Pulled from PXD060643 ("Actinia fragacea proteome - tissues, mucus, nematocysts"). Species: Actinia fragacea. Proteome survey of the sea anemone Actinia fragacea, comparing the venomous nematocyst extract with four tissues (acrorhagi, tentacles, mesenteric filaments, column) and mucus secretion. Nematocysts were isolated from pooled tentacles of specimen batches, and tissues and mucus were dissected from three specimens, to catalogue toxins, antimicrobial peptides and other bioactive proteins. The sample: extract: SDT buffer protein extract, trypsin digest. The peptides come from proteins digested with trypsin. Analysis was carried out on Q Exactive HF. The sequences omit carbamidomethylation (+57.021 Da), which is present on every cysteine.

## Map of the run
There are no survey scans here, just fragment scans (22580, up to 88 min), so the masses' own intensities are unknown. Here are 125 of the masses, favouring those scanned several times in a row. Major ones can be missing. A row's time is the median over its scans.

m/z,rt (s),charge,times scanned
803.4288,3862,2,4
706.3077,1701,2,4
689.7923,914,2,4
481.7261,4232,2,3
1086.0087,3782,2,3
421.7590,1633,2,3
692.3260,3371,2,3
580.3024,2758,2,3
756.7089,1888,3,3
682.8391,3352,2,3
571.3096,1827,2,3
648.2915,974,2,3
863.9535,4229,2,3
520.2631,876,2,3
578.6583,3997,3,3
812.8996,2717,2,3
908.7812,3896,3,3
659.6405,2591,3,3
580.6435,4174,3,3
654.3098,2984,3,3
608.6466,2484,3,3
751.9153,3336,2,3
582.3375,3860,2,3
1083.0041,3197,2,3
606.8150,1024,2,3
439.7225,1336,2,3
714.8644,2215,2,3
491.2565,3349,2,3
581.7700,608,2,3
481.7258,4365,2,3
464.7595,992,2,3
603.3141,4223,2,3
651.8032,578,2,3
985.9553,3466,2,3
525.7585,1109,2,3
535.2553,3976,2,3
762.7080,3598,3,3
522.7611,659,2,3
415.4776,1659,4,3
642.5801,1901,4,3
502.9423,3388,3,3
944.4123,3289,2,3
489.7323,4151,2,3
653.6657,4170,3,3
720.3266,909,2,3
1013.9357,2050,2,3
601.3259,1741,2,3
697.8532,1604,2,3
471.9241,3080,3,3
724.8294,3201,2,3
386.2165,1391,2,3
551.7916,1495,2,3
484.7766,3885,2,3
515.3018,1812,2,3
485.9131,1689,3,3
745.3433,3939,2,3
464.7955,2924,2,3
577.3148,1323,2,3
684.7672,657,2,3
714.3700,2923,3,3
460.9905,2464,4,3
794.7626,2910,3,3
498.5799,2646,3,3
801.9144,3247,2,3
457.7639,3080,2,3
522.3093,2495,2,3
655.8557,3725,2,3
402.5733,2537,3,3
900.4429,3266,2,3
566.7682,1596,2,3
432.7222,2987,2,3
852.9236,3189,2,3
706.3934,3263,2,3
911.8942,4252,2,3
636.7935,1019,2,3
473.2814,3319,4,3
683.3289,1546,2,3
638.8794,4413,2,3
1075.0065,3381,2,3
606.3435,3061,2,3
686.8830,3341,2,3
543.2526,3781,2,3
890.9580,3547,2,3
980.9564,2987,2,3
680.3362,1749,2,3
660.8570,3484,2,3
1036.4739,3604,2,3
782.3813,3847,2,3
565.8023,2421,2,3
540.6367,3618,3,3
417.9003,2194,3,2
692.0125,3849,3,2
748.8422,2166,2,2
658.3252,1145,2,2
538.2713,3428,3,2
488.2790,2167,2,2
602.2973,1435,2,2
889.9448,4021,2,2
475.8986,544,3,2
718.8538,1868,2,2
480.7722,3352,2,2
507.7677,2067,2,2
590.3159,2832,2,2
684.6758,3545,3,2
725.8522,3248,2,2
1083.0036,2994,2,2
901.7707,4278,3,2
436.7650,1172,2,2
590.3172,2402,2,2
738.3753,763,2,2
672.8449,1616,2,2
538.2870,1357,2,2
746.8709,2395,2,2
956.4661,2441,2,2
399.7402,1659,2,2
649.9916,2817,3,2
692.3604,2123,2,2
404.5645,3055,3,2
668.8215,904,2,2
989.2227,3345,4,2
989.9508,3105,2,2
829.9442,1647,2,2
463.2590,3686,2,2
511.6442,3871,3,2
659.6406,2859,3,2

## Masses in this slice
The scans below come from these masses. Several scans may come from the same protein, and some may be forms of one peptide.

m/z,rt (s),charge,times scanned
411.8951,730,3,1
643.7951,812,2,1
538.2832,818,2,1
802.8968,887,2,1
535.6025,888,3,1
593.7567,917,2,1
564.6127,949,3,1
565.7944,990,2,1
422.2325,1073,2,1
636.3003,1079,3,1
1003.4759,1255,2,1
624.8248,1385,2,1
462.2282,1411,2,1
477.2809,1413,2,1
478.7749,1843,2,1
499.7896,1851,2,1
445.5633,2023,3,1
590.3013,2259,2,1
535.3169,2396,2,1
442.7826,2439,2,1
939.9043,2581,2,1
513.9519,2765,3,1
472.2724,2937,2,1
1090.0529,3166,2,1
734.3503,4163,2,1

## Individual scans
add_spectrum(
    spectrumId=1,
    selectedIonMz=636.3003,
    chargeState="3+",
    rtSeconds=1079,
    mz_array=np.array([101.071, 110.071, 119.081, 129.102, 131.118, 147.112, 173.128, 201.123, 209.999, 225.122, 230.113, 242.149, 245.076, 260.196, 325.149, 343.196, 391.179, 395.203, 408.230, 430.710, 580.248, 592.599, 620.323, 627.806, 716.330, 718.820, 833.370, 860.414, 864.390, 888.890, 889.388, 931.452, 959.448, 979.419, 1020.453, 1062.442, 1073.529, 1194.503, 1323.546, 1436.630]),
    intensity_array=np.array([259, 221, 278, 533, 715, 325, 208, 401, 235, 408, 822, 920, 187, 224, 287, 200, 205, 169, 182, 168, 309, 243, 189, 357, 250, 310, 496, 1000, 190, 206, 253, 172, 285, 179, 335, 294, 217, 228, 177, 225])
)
Rank 1: IQGCEVTVGQDKDDGTGK
Estimated confidence: 0.60
Other possibilities: -
Annotated peaks: 242.15 b2 | 230.11 y5-H2O++ | 129.10 y1-H2O | 833.37 y16++ | 225.12 b2-NH3 | 1020.45 y10 | 147.11 y1 | 101.07 immonium Q | 889.39 y17-NH3++ M+1 | 716.33 y14-NH3++ | 888.89 y17-NH3++

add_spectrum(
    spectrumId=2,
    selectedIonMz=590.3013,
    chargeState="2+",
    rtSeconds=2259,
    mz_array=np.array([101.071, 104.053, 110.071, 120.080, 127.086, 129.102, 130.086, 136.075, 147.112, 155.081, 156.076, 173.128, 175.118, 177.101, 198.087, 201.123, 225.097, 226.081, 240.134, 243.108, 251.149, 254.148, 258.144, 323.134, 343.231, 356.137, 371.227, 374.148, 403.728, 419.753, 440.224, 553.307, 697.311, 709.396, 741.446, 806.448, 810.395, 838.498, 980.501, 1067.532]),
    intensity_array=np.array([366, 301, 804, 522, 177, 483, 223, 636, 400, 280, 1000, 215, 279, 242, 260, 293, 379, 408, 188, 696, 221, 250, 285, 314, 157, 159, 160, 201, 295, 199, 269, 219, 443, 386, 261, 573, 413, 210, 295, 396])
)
Rank 1: QNMPGVINGIH
Estimated confidence: 0.99
Other possibilities: -
Annotated peaks: 156.08 y1 | 110.07 immonium H | 243.11 b2 | 806.45 y8 | 226.08 b2-NH3 | 709.40 y7 | 225.10 b2-H2O | 101.07 a1 | 104.05 immonium M | 403.73 y8++ | 155.08 internal PG | 440.22 y4 | 254.15 internal PGV | 251.15 y2-H2O | 553.31 y5 | 374.15 b3 | 127.09 internal PG-CO | 356.14 b3-H2O

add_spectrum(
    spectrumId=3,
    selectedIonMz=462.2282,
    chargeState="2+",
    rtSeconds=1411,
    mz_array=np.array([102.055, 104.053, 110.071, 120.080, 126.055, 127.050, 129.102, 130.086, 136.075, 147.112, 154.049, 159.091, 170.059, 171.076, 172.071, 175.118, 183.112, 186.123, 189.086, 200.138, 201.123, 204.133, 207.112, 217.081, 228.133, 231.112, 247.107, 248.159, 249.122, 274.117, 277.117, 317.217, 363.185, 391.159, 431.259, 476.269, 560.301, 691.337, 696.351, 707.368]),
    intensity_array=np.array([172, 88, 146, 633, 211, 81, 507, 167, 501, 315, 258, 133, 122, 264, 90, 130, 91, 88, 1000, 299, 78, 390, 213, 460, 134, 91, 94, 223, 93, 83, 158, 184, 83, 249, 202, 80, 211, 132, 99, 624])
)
Rank 1: SEFENLGK
Estimated confidence: 0.99
Other possibilities: -
Annotated peaks: 189.09 a2 | 120.08 immonium F | 707.37 y6 | 129.10 y1-H2O | 217.08 b2 | 204.13 y2 | 147.11 y1 | 200.14 internal NL-CO | 391.16 internal FEN | 560.30 y5 | 431.26 y4 | 317.22 y3 | 102.06 immonium E | 130.09 y1-NH3 | 277.12 internal EF | 228.13 internal NL | 249.12 internal EF-CO | 186.12 y2-H2O

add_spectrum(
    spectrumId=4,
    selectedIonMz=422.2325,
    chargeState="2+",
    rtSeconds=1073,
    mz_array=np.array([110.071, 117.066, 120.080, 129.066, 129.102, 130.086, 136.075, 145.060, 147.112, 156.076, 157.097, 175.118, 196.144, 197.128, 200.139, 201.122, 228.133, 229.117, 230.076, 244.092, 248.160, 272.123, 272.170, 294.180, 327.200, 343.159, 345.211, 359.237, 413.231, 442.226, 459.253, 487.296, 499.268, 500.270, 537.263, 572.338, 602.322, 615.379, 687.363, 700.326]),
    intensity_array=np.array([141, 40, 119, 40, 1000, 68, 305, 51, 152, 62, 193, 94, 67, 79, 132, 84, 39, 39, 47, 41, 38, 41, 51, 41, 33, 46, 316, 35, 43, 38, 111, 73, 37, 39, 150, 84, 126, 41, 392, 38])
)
Rank 1: GVDINPTK
Estimated confidence: 0.99
Other possibilities: -
Annotated peaks: 129.10 a2 | 687.36 y6 | 345.21 y3 | 157.10 b2 | 147.11 y1 | 200.14 internal IN-CO | 459.25 y4 | 201.12 internal DI-CO | 572.34 y5 | 130.09 y1-NH3 | 343.16 internal DIN | 272.12 b3 | 229.12 internal DI | 228.13 internal IN | 248.16 y2 | 442.23 y4-NH3 | 327.20 y3-H2O

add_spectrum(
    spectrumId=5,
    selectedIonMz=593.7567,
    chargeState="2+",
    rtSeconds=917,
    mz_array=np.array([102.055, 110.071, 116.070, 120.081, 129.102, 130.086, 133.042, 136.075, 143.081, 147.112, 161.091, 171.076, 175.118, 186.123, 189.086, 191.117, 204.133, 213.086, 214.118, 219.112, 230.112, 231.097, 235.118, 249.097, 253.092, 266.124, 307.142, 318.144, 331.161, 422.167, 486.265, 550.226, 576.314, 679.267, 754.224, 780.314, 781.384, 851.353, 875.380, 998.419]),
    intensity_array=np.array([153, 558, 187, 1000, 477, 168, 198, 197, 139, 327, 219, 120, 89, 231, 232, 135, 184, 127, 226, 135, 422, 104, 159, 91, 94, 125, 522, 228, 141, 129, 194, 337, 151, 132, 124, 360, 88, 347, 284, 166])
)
Rank 1: STFATEGADCK
Estimated confidence: 0.99
Other possibilities: -
Annotated peaks: 120.08 immonium F | 307.14 y2 | 129.10 y1-H2O | 780.31 y7 | 851.35 y8 | 550.23 y5 | 147.11 y1 | 189.09 b2 | 318.14 b3-H2O | 161.09 a2 | 133.04 immonium C(cam) | 130.09 y1-NH3 | 998.42 y9 | 102.06 immonium E | 191.12 internal FA-CO | 219.11 internal FA | 679.27 y6 | 422.17 y3 | 213.09 internal TE-H2O | 171.08 b2-H2O | 231.10 internal TE

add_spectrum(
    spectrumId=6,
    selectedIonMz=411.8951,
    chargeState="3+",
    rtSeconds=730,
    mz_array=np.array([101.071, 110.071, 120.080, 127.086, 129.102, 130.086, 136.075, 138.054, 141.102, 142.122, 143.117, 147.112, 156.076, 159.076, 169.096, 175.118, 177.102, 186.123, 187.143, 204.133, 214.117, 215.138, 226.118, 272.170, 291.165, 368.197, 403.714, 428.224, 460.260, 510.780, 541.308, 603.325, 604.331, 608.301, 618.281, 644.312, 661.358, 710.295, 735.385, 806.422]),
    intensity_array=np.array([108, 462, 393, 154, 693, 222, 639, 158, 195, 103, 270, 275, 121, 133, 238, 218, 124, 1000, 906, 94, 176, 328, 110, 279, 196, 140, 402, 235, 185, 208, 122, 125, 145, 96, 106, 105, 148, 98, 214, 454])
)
Rank 1: NVTLAGHLHSGK
Estimated confidence: 0.99
Other possibilities: -
Annotated peaks: 186.12 a2 | 187.14 internal TL-CO | 129.10 y1-H2O | 110.07 immonium H | 806.42 y8 | 403.71 y8++ | 215.14 internal TL | 147.11 y1 | 428.22 y4 | 130.09 y1-NH3 | 735.39 y7 | 510.78 y10++ | 291.17 y3 | 460.26 y9++ | 214.12 b2 | 368.20 y7++ | 541.31 y5 | 204.13 y2

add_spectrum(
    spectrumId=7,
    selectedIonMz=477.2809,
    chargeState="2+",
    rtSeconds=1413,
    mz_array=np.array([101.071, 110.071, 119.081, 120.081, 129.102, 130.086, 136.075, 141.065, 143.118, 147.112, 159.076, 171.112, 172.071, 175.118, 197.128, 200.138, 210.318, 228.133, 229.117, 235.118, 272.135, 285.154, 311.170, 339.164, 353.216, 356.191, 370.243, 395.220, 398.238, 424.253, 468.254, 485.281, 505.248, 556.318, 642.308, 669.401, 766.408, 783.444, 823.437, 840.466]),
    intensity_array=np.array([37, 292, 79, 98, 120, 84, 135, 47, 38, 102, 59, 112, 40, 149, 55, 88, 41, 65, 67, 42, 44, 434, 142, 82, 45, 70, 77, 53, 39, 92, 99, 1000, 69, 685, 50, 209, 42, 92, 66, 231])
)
Rank 1: LGNLAPVNR
Estimated confidence: 0.99
Other possibilities: -
Annotated peaks: 485.28 y4 | 556.32 y5 | 285.15 b3 | 840.47 y8 | 669.40 y6 | 175.12 y1 | 311.17 internal PVN | 171.11 b2 | 468.25 y4-NH3 | 783.44 y7 | 200.14 internal NL-CO | 370.24 a4 | 356.19 internal GNLA | 823.44 y8-NH3 | 228.13 internal NL | 197.13 internal PV | 272.14 y2-NH3 | 172.07 internal GN | 398.24 b4 | 143.12 a2

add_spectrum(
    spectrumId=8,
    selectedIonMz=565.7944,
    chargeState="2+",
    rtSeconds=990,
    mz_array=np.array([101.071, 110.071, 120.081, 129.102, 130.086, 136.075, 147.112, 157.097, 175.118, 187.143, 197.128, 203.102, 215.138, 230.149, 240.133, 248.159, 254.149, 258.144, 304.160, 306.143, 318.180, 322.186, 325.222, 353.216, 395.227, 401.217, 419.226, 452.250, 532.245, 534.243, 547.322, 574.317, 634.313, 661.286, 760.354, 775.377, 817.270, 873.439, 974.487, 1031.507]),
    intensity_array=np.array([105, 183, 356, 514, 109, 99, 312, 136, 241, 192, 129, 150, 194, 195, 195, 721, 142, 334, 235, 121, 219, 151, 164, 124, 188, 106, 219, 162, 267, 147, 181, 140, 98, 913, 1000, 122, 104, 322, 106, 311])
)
Rank 1: VGTLVENNER
Estimated confidence: 0.99
Other possibilities: -
Annotated peaks: 760.35 y6 | 661.29 y5 | 129.10 a2 | 258.14 b3 | 873.44 y7 | 1031.51 y9 | 532.25 y4 | 175.12 y1 | 304.16 y2 | 240.13 b3-H2O | 230.15 a3 | 215.14 internal TL | 187.14 internal TL-CO | 157.10 b2 | 197.13 internal TL-H2O | 353.22 b4-H2O | 974.49 y8

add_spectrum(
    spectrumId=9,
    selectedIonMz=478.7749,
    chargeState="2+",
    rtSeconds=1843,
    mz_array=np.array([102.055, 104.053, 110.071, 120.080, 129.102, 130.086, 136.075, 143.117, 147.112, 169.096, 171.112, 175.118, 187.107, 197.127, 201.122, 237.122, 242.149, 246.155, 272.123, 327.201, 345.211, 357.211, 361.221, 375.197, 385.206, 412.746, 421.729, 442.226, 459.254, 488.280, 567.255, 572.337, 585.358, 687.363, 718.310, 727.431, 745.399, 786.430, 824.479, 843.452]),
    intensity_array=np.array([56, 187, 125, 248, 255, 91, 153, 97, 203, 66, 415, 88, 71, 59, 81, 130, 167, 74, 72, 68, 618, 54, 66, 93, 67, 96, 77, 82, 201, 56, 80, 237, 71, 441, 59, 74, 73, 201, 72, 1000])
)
Compared with scan 4, the neutral mass is about 113.08 Da heavier. The peaks in common include scan 4's y1, y3, y4, y5 and y6. Moved by the same mass: that scan's b3 to 385.21 (b4 here).
Rank 1: IGVDINPTK
Estimated confidence: 0.99
Other possibilities: -
Annotated peaks: 843.45 y8 | 345.21 y3 | 687.36 y6 | 171.11 b2 | 129.10 y1-H2O | 572.34 y5 | 147.11 y1 | 459.25 y4 | 786.43 y7 | 143.12 a2 | 130.09 y1-NH3 | 442.23 y4-NH3 | 272.12 internal GVD | 327.20 y3-H2O | 385.21 b4 | 357.21 a4

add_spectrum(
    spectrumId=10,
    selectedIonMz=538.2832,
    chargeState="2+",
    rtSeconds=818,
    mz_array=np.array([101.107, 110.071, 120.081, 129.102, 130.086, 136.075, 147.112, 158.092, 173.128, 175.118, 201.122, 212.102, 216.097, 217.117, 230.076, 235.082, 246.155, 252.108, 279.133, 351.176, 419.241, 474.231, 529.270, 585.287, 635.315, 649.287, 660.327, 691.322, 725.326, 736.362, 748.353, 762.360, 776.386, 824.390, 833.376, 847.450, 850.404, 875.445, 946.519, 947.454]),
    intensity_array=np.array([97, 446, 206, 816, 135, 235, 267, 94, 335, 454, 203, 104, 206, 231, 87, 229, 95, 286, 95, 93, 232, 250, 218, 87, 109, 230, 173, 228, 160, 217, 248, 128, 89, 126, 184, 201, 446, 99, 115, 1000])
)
Rank 1: KPNTTDLMR
Estimated confidence: 0.99
Other possibilities: -
Annotated peaks: 947.45 y8 | 175.12 y1 | 850.40 y7 | 474.23 y8++ | 419.24 y3 | 529.27 precursor-H2O++ | 736.36 y6 | 833.38 y7-NH3 | 635.32 y5 | 101.11 a1 | 158.09 y1-NH3

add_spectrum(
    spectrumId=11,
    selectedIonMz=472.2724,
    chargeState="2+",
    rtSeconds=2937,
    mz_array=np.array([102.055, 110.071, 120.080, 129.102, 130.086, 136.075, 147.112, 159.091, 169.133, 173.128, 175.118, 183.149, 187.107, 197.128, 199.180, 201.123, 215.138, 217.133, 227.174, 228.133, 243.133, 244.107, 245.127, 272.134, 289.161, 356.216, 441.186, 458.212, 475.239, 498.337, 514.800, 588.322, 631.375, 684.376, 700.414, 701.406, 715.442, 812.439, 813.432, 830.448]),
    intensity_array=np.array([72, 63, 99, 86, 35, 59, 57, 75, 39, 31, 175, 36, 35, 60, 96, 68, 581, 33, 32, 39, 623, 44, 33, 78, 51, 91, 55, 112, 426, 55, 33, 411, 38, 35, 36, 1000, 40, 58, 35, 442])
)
Rank 1: IELIWNR
Estimated confidence: 0.99
Other possibilities: -
Annotated peaks: 701.41 y5 | 243.13 b2 | 215.14 a2 | 830.45 y6 | 475.24 y3 | 588.32 y4 | 175.12 y1 | 458.21 y3-NH3 | 199.18 internal LI-CO | 356.22 b3 | 272.13 y2-NH3 | 159.09 immonium W | 102.06 immonium E | 812.44 y6-H2O | 289.16 y2 | 684.38 y5-NH3 | 227.17 internal LI

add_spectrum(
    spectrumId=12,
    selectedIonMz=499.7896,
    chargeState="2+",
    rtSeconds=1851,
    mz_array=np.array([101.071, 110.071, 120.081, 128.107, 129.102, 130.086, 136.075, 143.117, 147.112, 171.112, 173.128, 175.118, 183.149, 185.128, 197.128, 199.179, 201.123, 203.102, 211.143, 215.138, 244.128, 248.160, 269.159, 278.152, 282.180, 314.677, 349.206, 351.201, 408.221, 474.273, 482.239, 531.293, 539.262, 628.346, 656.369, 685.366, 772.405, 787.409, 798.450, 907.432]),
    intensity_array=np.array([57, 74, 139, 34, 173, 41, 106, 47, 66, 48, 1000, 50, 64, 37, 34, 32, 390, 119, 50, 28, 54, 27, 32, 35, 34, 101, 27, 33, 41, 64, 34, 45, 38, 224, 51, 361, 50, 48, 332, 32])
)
Rank 1: TVIGPGPVMK
Estimated confidence: 0.99
Other possibilities: -
Annotated peaks: 173.13 a2 | 201.12 b2 | 685.37 y7 | 798.45 y8 | 628.35 y6 | 129.10 y1-H2O | 314.68 y6++ | 147.11 y1 | 474.27 y4 | 171.11 internal IG | 143.12 internal IG-CO | 531.29 y5 | 130.09 y1-NH3 | 278.15 y2 | 482.24 internal PGPVM | 197.13 internal PV | 351.20 internal PGPV

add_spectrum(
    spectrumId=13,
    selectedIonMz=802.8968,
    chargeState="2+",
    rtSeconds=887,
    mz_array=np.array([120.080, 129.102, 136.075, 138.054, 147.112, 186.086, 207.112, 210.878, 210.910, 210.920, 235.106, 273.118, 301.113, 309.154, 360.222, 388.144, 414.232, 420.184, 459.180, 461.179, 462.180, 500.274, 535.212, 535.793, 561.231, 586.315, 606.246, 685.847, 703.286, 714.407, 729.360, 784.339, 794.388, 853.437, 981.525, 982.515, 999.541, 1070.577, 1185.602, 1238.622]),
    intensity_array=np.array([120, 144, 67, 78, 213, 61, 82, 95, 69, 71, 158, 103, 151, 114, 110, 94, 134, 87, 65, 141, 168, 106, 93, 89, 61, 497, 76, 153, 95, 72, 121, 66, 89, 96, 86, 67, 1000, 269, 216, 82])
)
Rank 1: FSGQDAPTSKPENVK
Estimated confidence: 0.99
Other possibilities: -
Annotated peaks: 999.54 y9 | 586.32 y5 | 1070.58 y10 | 1185.60 y11 | 147.11 y1 | 235.11 b2 | 685.85 y13++ | 301.11 internal GQD | 129.10 y1-H2O | 414.23 internal PTSK | 729.36 y14++ | 120.08 immonium F | 360.22 y3 | 500.27 y9++ | 273.12 internal SGQ | 388.14 internal SGQD | 535.21 b5 | 794.39 precursor-NH3++ | 535.79 y10++ | 420.18 b4 | 981.53 y9-H2O | 207.11 a2 | 606.25 b6 | 714.41 y6 | 982.52 y9-NH3 | 186.09 internal GQ

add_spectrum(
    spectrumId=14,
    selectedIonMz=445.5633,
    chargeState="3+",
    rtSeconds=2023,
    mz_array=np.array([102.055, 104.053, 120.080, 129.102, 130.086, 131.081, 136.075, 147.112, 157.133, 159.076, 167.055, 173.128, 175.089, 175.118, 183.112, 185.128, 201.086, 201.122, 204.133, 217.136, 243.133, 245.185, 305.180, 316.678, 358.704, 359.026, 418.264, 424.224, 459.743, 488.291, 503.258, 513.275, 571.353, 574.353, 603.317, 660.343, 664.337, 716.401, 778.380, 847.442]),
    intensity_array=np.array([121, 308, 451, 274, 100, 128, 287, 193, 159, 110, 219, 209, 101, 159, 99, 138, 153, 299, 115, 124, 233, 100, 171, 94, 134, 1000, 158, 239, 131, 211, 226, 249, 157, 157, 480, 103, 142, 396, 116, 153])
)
Rank 1: ESLSAMLDANKR
Estimated confidence: 0.99
Other possibilities: -
Annotated peaks: 603.32 y5 | 716.40 y6 | 104.05 immonium M | 424.22 y7++ | 503.26 y9++ | 488.29 y4 | 175.12 y1 | 847.44 y7 | 358.70 y6++ | 459.74 y8++ | 102.06 a1

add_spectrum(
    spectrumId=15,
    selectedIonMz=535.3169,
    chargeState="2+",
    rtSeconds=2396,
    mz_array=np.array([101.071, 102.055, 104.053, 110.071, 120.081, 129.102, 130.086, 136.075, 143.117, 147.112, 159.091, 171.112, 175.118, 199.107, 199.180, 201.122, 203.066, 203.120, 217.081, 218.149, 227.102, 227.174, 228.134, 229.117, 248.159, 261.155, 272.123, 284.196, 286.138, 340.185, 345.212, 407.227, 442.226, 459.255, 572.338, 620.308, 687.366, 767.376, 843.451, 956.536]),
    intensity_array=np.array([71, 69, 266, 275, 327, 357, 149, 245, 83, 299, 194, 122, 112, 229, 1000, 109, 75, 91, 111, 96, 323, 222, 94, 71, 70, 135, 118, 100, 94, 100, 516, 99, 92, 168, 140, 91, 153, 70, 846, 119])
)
Relative to scan 9, the neutral mass is about 113.08 Da heavier. Recurring here: that scan's y1, y3, y4, y5, y6 and y8. Moved by the same mass: scan 9's b2 to 284.20 (b3 here).
Rank 1: IIGVDINPTK
Estimated confidence: 0.99
Other possibilities: -
Annotated peaks: 199.18 a2 | 843.45 y8 | 345.21 y3 | 129.10 y1-H2O | 147.11 y1 | 199.11 internal PT | 227.17 b2 | 459.26 y4 | 687.37 y6 | 130.09 y1-NH3 | 572.34 y5 | 171.11 internal IG | 956.54 y9 | 272.12 internal GVD | 201.12 internal DI-CO | 284.20 b3 | 228.13 internal IN | 442.23 y4-NH3 | 143.12 internal IG-CO | 229.12 internal DI | 248.16 y2

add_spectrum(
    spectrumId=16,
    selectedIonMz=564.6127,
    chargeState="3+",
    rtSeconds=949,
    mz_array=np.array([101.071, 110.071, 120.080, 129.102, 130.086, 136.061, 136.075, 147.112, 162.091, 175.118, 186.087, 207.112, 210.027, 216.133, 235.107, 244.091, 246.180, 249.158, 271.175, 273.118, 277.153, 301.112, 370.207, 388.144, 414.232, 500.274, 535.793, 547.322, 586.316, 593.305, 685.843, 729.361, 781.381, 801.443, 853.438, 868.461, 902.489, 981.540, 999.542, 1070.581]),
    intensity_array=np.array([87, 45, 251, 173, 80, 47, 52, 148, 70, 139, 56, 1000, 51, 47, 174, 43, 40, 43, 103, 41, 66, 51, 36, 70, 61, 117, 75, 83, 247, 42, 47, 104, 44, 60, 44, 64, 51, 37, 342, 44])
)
Compared with scan 13, this peptide measures about 87.04 Da heavier. Recurring here: scan 13's y1, y5, y9, y9++, y10, y10++, y13++ and y14++. Moved by the same mass: that scan's y6 to 801.44 (y7 here).
Rank 1: SFSGQDAPTSKPENVK
Estimated confidence: 0.99
Other possibilities: -
Annotated peaks: 207.11 a2 | 999.54 y9 | 120.08 immonium F | 586.32 y5 | 235.11 b2 | 129.10 y1-H2O | 147.11 y1 | 500.27 y9++ | 729.36 y14++ | 101.07 immonium Q | 130.09 y1-NH3 | 535.79 y10++ | 388.14 internal SGQD | 414.23 internal PTSK | 801.44 y7 | 186.09 internal GQ | 902.49 y8 | 301.11 internal GQD | 685.84 y13++ | 216.13 internal SK | 1070.58 y10 | 244.09 internal QD | 593.31 y11++ | 273.12 internal SGQ | 246.18 y2 | 981.54 y9-H2O

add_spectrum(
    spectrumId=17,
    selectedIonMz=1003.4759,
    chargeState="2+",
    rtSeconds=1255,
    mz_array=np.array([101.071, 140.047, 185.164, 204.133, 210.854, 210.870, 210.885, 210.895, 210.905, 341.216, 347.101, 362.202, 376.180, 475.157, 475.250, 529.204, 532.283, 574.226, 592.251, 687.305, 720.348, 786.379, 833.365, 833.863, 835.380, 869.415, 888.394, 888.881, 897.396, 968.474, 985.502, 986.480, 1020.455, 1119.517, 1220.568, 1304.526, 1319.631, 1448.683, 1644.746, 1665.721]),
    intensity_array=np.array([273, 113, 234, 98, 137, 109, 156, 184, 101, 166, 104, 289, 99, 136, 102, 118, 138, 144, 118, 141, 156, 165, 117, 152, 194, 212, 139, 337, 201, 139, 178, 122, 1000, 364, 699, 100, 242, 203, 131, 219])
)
Rank 1: VIQGCEVTVGQDKDDGTGK
Estimated confidence: 0.99
Other possibilities: -
Annotated peaks: 1020.46 y10 | 1220.57 y12 | 1119.52 y11 | 888.88 y17-NH3++ | 362.20 y4 | 101.07 immonium Q | 1319.63 y13 | 185.16 a2 | 1665.72 y16 | 869.42 b8-H2O | 1448.68 y14 | 897.40 y17++ | 835.38 y8 | 341.22 b3 | 786.38 b7 | 720.35 y7 | 833.86 y16++ M+1 | 687.31 b6 | 888.39 y17-H2O++ | 968.47 b9-H2O | 475.16 internal QGCE | 1644.75 b15 | 986.48 b9 | 592.25 y6 | 833.37 y16++ | 347.10 internal GCE | 204.13 y2

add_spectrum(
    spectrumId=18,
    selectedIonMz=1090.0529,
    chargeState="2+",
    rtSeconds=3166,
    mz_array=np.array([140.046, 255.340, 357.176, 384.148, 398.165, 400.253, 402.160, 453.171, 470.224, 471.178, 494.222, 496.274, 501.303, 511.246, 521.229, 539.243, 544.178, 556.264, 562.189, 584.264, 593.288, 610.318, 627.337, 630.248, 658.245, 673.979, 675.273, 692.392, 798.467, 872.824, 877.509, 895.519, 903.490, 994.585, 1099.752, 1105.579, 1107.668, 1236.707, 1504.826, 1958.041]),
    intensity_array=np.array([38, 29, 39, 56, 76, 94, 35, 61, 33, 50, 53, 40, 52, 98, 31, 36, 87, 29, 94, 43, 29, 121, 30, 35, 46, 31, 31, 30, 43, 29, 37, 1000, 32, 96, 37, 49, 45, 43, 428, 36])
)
Rank 1: ESANCIPGNEIVPPVTTPVGK
Estimated confidence: 0.99
Other possibilities: -
Annotated peaks: 895.52 y9 | 1504.83 y15 | 610.32 internal PGNEIV | 511.25 internal PGNEI | 994.59 y10 | 562.19 b5 | 400.25 y4 | 544.18 b5-H2O | 398.17 internal PGNE | 384.15 b4-H2O | 501.30 y5 | 658.25 b6-NH3 | 1107.67 y11 | 1236.71 y12 | 798.47 y8 | 496.27 internal PPVTT | 357.18 internal NEI | 877.51 y9-H2O | 402.16 b4 | 675.27 b6

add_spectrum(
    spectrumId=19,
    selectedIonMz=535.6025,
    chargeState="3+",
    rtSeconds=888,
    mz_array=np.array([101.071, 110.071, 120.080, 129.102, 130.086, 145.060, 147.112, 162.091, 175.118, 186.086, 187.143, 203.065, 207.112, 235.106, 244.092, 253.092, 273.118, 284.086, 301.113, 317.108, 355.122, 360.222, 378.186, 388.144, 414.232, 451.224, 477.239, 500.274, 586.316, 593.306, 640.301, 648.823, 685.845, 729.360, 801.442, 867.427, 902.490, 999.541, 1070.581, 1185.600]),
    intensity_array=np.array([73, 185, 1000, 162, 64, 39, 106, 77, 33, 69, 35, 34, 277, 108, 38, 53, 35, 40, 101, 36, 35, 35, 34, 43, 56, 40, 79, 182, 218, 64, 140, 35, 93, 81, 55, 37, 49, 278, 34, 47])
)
Same neutral mass as scan 13, at another charge and at about the same time. Shared peaks include that scan's y3, y5, y9, y9++, y10, y11, y13++ and y14++.
Rank 1: FSGQDAPTSKPENVK
Estimated confidence: 0.99
Other possibilities: -
Annotated peaks: 120.08 immonium F | 999.54 y9 | 207.11 a2 | 586.32 y5 | 500.27 y9++ | 129.10 y1-H2O | 235.11 b2 | 147.11 y1 | 301.11 internal GQD | 685.85 y13++ | 729.36 y14++ | 101.07 immonium Q | 186.09 internal GQ | 593.31 y11++ | 130.09 y1-NH3 | 414.23 internal PTSK | 801.44 y7 | 902.49 y8 | 1185.60 y11 | 388.14 internal SGQD | 145.06 internal SG | 244.09 internal QD | 273.12 internal SGQ | 360.22 y3 | 648.82 y12-NH3++ | 1070.58 y10

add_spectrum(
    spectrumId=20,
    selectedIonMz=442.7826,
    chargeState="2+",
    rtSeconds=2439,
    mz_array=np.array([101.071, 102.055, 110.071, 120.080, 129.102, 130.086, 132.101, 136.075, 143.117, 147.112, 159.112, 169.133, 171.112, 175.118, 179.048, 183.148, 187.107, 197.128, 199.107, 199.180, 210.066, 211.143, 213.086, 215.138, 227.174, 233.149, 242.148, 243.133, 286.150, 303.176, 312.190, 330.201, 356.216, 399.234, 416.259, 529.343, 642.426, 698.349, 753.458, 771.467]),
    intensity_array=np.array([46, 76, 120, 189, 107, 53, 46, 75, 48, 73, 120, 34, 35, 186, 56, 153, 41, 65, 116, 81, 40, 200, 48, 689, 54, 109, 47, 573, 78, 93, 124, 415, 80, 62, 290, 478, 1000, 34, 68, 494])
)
Rank 1: IEILLQR
Estimated confidence: 0.98
Other possibilities: -
Annotated peaks: 642.43 y5 | 215.14 a2 | 243.13 b2 | 771.47 y6 | 529.34 y4 | 416.26 y3 | 175.12 y1 | 303.18 y2 | 199.18 internal IL-CO | 356.22 b3 | 286.15 y2-NH3 | 102.06 immonium E | 753.46 y6-H2O | 399.23 y3-NH3 | 227.17 internal IL | 242.15 internal LQ | 101.07 immonium Q

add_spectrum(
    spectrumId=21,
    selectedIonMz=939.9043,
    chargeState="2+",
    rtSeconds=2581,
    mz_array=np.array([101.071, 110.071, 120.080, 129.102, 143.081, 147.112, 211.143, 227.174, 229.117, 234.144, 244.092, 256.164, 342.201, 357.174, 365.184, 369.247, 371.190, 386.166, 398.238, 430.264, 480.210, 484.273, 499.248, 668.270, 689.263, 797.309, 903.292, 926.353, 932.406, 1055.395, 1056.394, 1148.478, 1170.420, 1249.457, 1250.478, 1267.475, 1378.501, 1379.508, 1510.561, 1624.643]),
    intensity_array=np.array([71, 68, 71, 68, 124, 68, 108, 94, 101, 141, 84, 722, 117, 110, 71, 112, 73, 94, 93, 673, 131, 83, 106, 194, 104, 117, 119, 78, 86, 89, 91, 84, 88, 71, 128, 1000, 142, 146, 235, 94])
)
Rank 1: AAILDQPDEEEGMDMSK
Estimated confidence: 0.99
Other possibilities: -
Annotated peaks: 1267.48 y11 | 256.16 b3 | 1510.56 y13 | 668.27 y6 | 1379.51 y12-NH3 M+1 | 1378.50 y12-NH3 | 234.14 y2 | 480.21 y4 | 143.08 b2 | 342.20 internal ILD | 797.31 y7 | 369.25 b4 | 357.17 internal LDQ | 689.26 y12-H2O++ | 229.12 internal LD | 227.17 internal IL | 1056.39 y9 M+1 | 1055.40 y9 | 1170.42 y10 | 244.09 internal DQ | 484.27 b5 | 926.35 y8 | 101.07 immonium Q | 365.18 y3 | 1249.46 y11-H2O | 129.10 y1-H2O | 147.11 y1

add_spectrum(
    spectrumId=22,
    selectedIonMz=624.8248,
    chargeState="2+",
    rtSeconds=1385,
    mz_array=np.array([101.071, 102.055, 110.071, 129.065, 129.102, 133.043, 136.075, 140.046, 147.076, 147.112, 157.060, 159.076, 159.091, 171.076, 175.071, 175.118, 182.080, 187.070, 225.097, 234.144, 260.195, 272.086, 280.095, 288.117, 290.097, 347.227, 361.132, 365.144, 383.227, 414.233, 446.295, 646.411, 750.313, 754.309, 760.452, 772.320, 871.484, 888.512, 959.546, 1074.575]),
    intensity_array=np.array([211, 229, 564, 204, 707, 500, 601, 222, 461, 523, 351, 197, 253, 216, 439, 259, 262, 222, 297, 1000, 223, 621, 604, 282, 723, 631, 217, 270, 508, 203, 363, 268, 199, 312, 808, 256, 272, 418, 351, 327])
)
Rank 1: SSDAQNSLVISK
Estimated confidence: 0.99
Other possibilities: -
Annotated peaks: 234.14 y2 | 760.45 y7 | 290.10 b3 | 129.10 y1-H2O | 347.23 y3 | 272.09 b3-H2O | 147.11 y1 | 147.08 a2 | 175.07 b2 | 888.51 y8 | 446.30 y4 | 959.55 y9 | 157.06 b2-H2O | 1074.58 y10 | 871.48 y8-NH3 | 646.41 y6 | 187.07 internal DA | 361.13 b4 | 101.07 immonium Q | 414.23 internal NSLV | 159.08 internal DA-CO

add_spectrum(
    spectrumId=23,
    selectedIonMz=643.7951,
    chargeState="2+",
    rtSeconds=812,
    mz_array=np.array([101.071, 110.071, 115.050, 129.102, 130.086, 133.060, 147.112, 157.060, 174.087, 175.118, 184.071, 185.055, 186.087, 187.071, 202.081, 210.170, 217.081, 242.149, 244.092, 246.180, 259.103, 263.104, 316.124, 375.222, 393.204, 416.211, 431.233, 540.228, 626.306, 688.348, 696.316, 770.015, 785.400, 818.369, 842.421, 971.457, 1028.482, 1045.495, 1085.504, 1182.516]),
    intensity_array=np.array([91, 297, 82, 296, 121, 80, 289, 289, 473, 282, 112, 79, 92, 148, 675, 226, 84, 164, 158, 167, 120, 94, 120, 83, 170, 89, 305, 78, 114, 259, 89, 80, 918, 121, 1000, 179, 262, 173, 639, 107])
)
Rank 1: NSGGEGPPSEEVK
Estimated confidence: 0.99
Other possibilities: -
Annotated peaks: 842.42 y8 | 785.40 y7 | 202.08 b2 | 1085.50 y11 | 174.09 a2 | 129.10 y1-H2O | 147.11 y1 | 1028.48 y10 | 688.35 y6 | 971.46 y9 | 393.20 y7++ | 246.18 y2 | 244.09 internal GGE | 187.07 internal GE | 130.09 y1-NH3 | 259.10 b3 | 316.12 b4 | 184.07 b2-H2O | 217.08 internal SE | 375.22 y3 | 115.05 internal GG | 185.06 b2-NH3 | 540.23 internal PPSEE

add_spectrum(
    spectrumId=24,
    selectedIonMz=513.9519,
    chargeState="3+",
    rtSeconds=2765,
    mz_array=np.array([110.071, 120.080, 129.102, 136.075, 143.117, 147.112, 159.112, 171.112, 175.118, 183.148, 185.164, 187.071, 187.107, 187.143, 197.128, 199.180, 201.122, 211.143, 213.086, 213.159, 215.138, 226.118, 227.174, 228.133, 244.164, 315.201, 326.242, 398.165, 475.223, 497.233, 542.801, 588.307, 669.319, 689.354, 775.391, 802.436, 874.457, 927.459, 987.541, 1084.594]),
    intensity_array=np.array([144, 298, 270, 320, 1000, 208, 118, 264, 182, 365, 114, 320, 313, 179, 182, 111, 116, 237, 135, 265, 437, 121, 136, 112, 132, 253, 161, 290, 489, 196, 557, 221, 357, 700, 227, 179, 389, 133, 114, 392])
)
Rank 1: GLGEVPIVDDELRK
Estimated confidence: 0.99
Other possibilities: -
Annotated peaks: 143.12 a2 | 542.80 y9++ | 1084.59 y9 | 874.46 y7 | 129.10 y1-H2O | 171.11 b2 | 775.39 y6 | 147.11 y1 | 987.54 y8 | 228.13 b3

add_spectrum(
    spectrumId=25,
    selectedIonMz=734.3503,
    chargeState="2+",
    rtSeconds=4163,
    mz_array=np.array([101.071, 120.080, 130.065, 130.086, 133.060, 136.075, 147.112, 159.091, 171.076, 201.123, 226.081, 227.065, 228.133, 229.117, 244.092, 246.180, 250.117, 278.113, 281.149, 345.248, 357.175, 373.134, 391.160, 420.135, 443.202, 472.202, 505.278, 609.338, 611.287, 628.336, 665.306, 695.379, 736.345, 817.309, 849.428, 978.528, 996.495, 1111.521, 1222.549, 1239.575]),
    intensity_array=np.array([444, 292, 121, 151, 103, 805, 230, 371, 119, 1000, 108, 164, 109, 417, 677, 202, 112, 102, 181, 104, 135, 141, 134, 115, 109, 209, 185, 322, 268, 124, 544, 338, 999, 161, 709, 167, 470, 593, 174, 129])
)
Rank 1: DLQDFLACCVVK
Estimated confidence: 0.99
Other possibilities: -
Annotated peaks: 201.12 a2 | 736.35 y6 | 849.43 y7 | 244.09 internal QD | 1111.52 y9 | 665.31 y5 | 996.50 y8 | 101.07 immonium Q | 229.12 b2 | 120.08 immonium F | 611.29 y10-H2O++ | 147.11 y1 | 472.20 b4 | 246.18 y2 | 505.28 y4 | 1222.55 y10-NH3 | 130.09 y1-NH3 | 357.18 b3 | 391.16 internal QDF | 1239.58 y10 | 420.14 internal CCV | 345.25 y3

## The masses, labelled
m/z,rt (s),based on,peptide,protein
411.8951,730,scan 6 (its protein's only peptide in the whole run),NVTLAGHLHSGK,116 kDa U5 small nuclear ribonucleoprotein component (A0A6P8IZD7) (rests on one peptide)
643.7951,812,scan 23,NSGGEGPPSEEVK,Fibronectin type III domain-containing protein-like (A0A6P8GZP3)
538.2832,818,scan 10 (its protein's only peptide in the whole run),KPNTTDLMR,Alpha-endosulfine-like (A0A6P8IBL8) (rests on one peptide)
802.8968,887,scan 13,FSGQDAPTSKPENVK,Fibronectin type III domain-containing protein-like (A0A6P8GZP3)
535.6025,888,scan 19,FSGQDAPTSKPENVK,Fibronectin type III domain-containing protein-like (A0A6P8GZP3)
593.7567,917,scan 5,STFATEGADCK,"ES1 protein homolog, mitochondrial-like (A0A6P8HR42)"
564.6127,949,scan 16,SFSGQDAPTSKPENVK,Fibronectin type III domain-containing protein-like (A0A6P8GZP3)
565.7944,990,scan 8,VGTLVENNER,Eukaryotic translation initiation factor 3 subunit C (A0A6P8I552)
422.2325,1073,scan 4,GVDINPTK,S-(hydroxymethyl)glutathione dehydrogenase (A0A6P8HDZ0)
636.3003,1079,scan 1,IQGCEVTVGQDKDDGTGK (uncertain),"ES1 protein homolog, mitochondrial-like (A0A6P8HR42), if the peptide is right"
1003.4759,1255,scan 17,VIQGCEVTVGQDKDDGTGK,"ES1 protein homolog, mitochondrial-like (A0A6P8HR42)"
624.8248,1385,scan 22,SSDAQNSLVISK,Fibronectin type III domain-containing protein-like (A0A6P8GZP3)
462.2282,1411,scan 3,SEFENLGK,Eukaryotic translation initiation factor 3 subunit C (A0A6P8I552)
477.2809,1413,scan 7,LGNLAPVNR,Ankyrin-3-like (A0A6P8H994)
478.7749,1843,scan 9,IGVDINPTK,S-(hydroxymethyl)glutathione dehydrogenase (A0A6P8HDZ0)
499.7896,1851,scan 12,TVIGPGPVMK,Fibronectin type III domain-containing protein-like (A0A6P8GZP3)
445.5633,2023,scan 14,ESLSAMLDANKR,Coatomer subunit beta (A0A6P8IBR2)
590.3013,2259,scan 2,QNMPGVINGIH,Transgelin (A0A6P8HBT5)
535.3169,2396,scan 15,IIGVDINPTK,S-(hydroxymethyl)glutathione dehydrogenase (A0A6P8HDZ0)
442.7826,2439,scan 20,IEILLQR,Ankyrin-3-like (A0A6P8H994)
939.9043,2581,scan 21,AAILDQPDEEEGMDMSK,Fibronectin type III domain-containing protein-like (A0A6P8GZP3)
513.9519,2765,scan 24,GLGEVPIVDDELRK,Coatomer subunit beta (A0A6P8IBR2)
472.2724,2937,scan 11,IELIWNR,Fibronectin type III domain-containing protein-like (A0A6P8GZP3)
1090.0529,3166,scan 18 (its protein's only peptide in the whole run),ESANCIPGNEIVPPVTTPVGK,Deaminated glutathione amidase-like (A0A6P8I0L1) (rests on one peptide)
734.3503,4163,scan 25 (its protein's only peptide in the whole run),DLQDFLACCVVK,STE20-like serine/threonine-protein kinase isoform X1 (A0A6P8IVR7) (rests on one peptide)

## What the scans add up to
- Scans 3 and 8: 2 peptides of Eukaryotic translation initiation factor 3 subunit C (LOC116296209, A0A6P8I552, Actinia tenebrosa). These scans cover residues 79-86 and 853-862 of its 895 residues.
- Scans 4, 9 and 15: 3 peptides of S-(hydroxymethyl)glutathione dehydrogenase (LOC116288230, A0A6P8HDZ0, Actinia tenebrosa). These scans cover residues 222-231 of its 377 residues.
- Scans 5 and 17: 2 peptides of ES1 protein homolog, mitochondrial-like (LOC116292009, A0A6P8HR42, Actinia tenebrosa). These scans cover residues 126-136 and 168-186 of its 250 residues. Scan 1 may belong here too.
- Scans 7 and 20: 2 peptides of Ankyrin-3-like (LOC116290152, A0A6P8H994, Actinia tenebrosa). These scans cover residues 749-755 and 1336-1344 of its 1627 residues.
- Scans 11, 12, 13, 16, 19, 21, 22 and 23: 7 peptides of Fibronectin type III domain-containing protein-like (LOC116286544, A0A6P8GZP3, Actinia tenebrosa). These scans cover residues 489-500, 829-844, 853-859, 928-940, 1030-1039 and 1202-1218 of its 1283 residues.
- Scans 14 and 24: 2 peptides of Coatomer subunit beta (LOC116298079, A0A6P8IBR2, Actinia tenebrosa). These scans cover residues 483-496 and 646-657 of its 959 residues.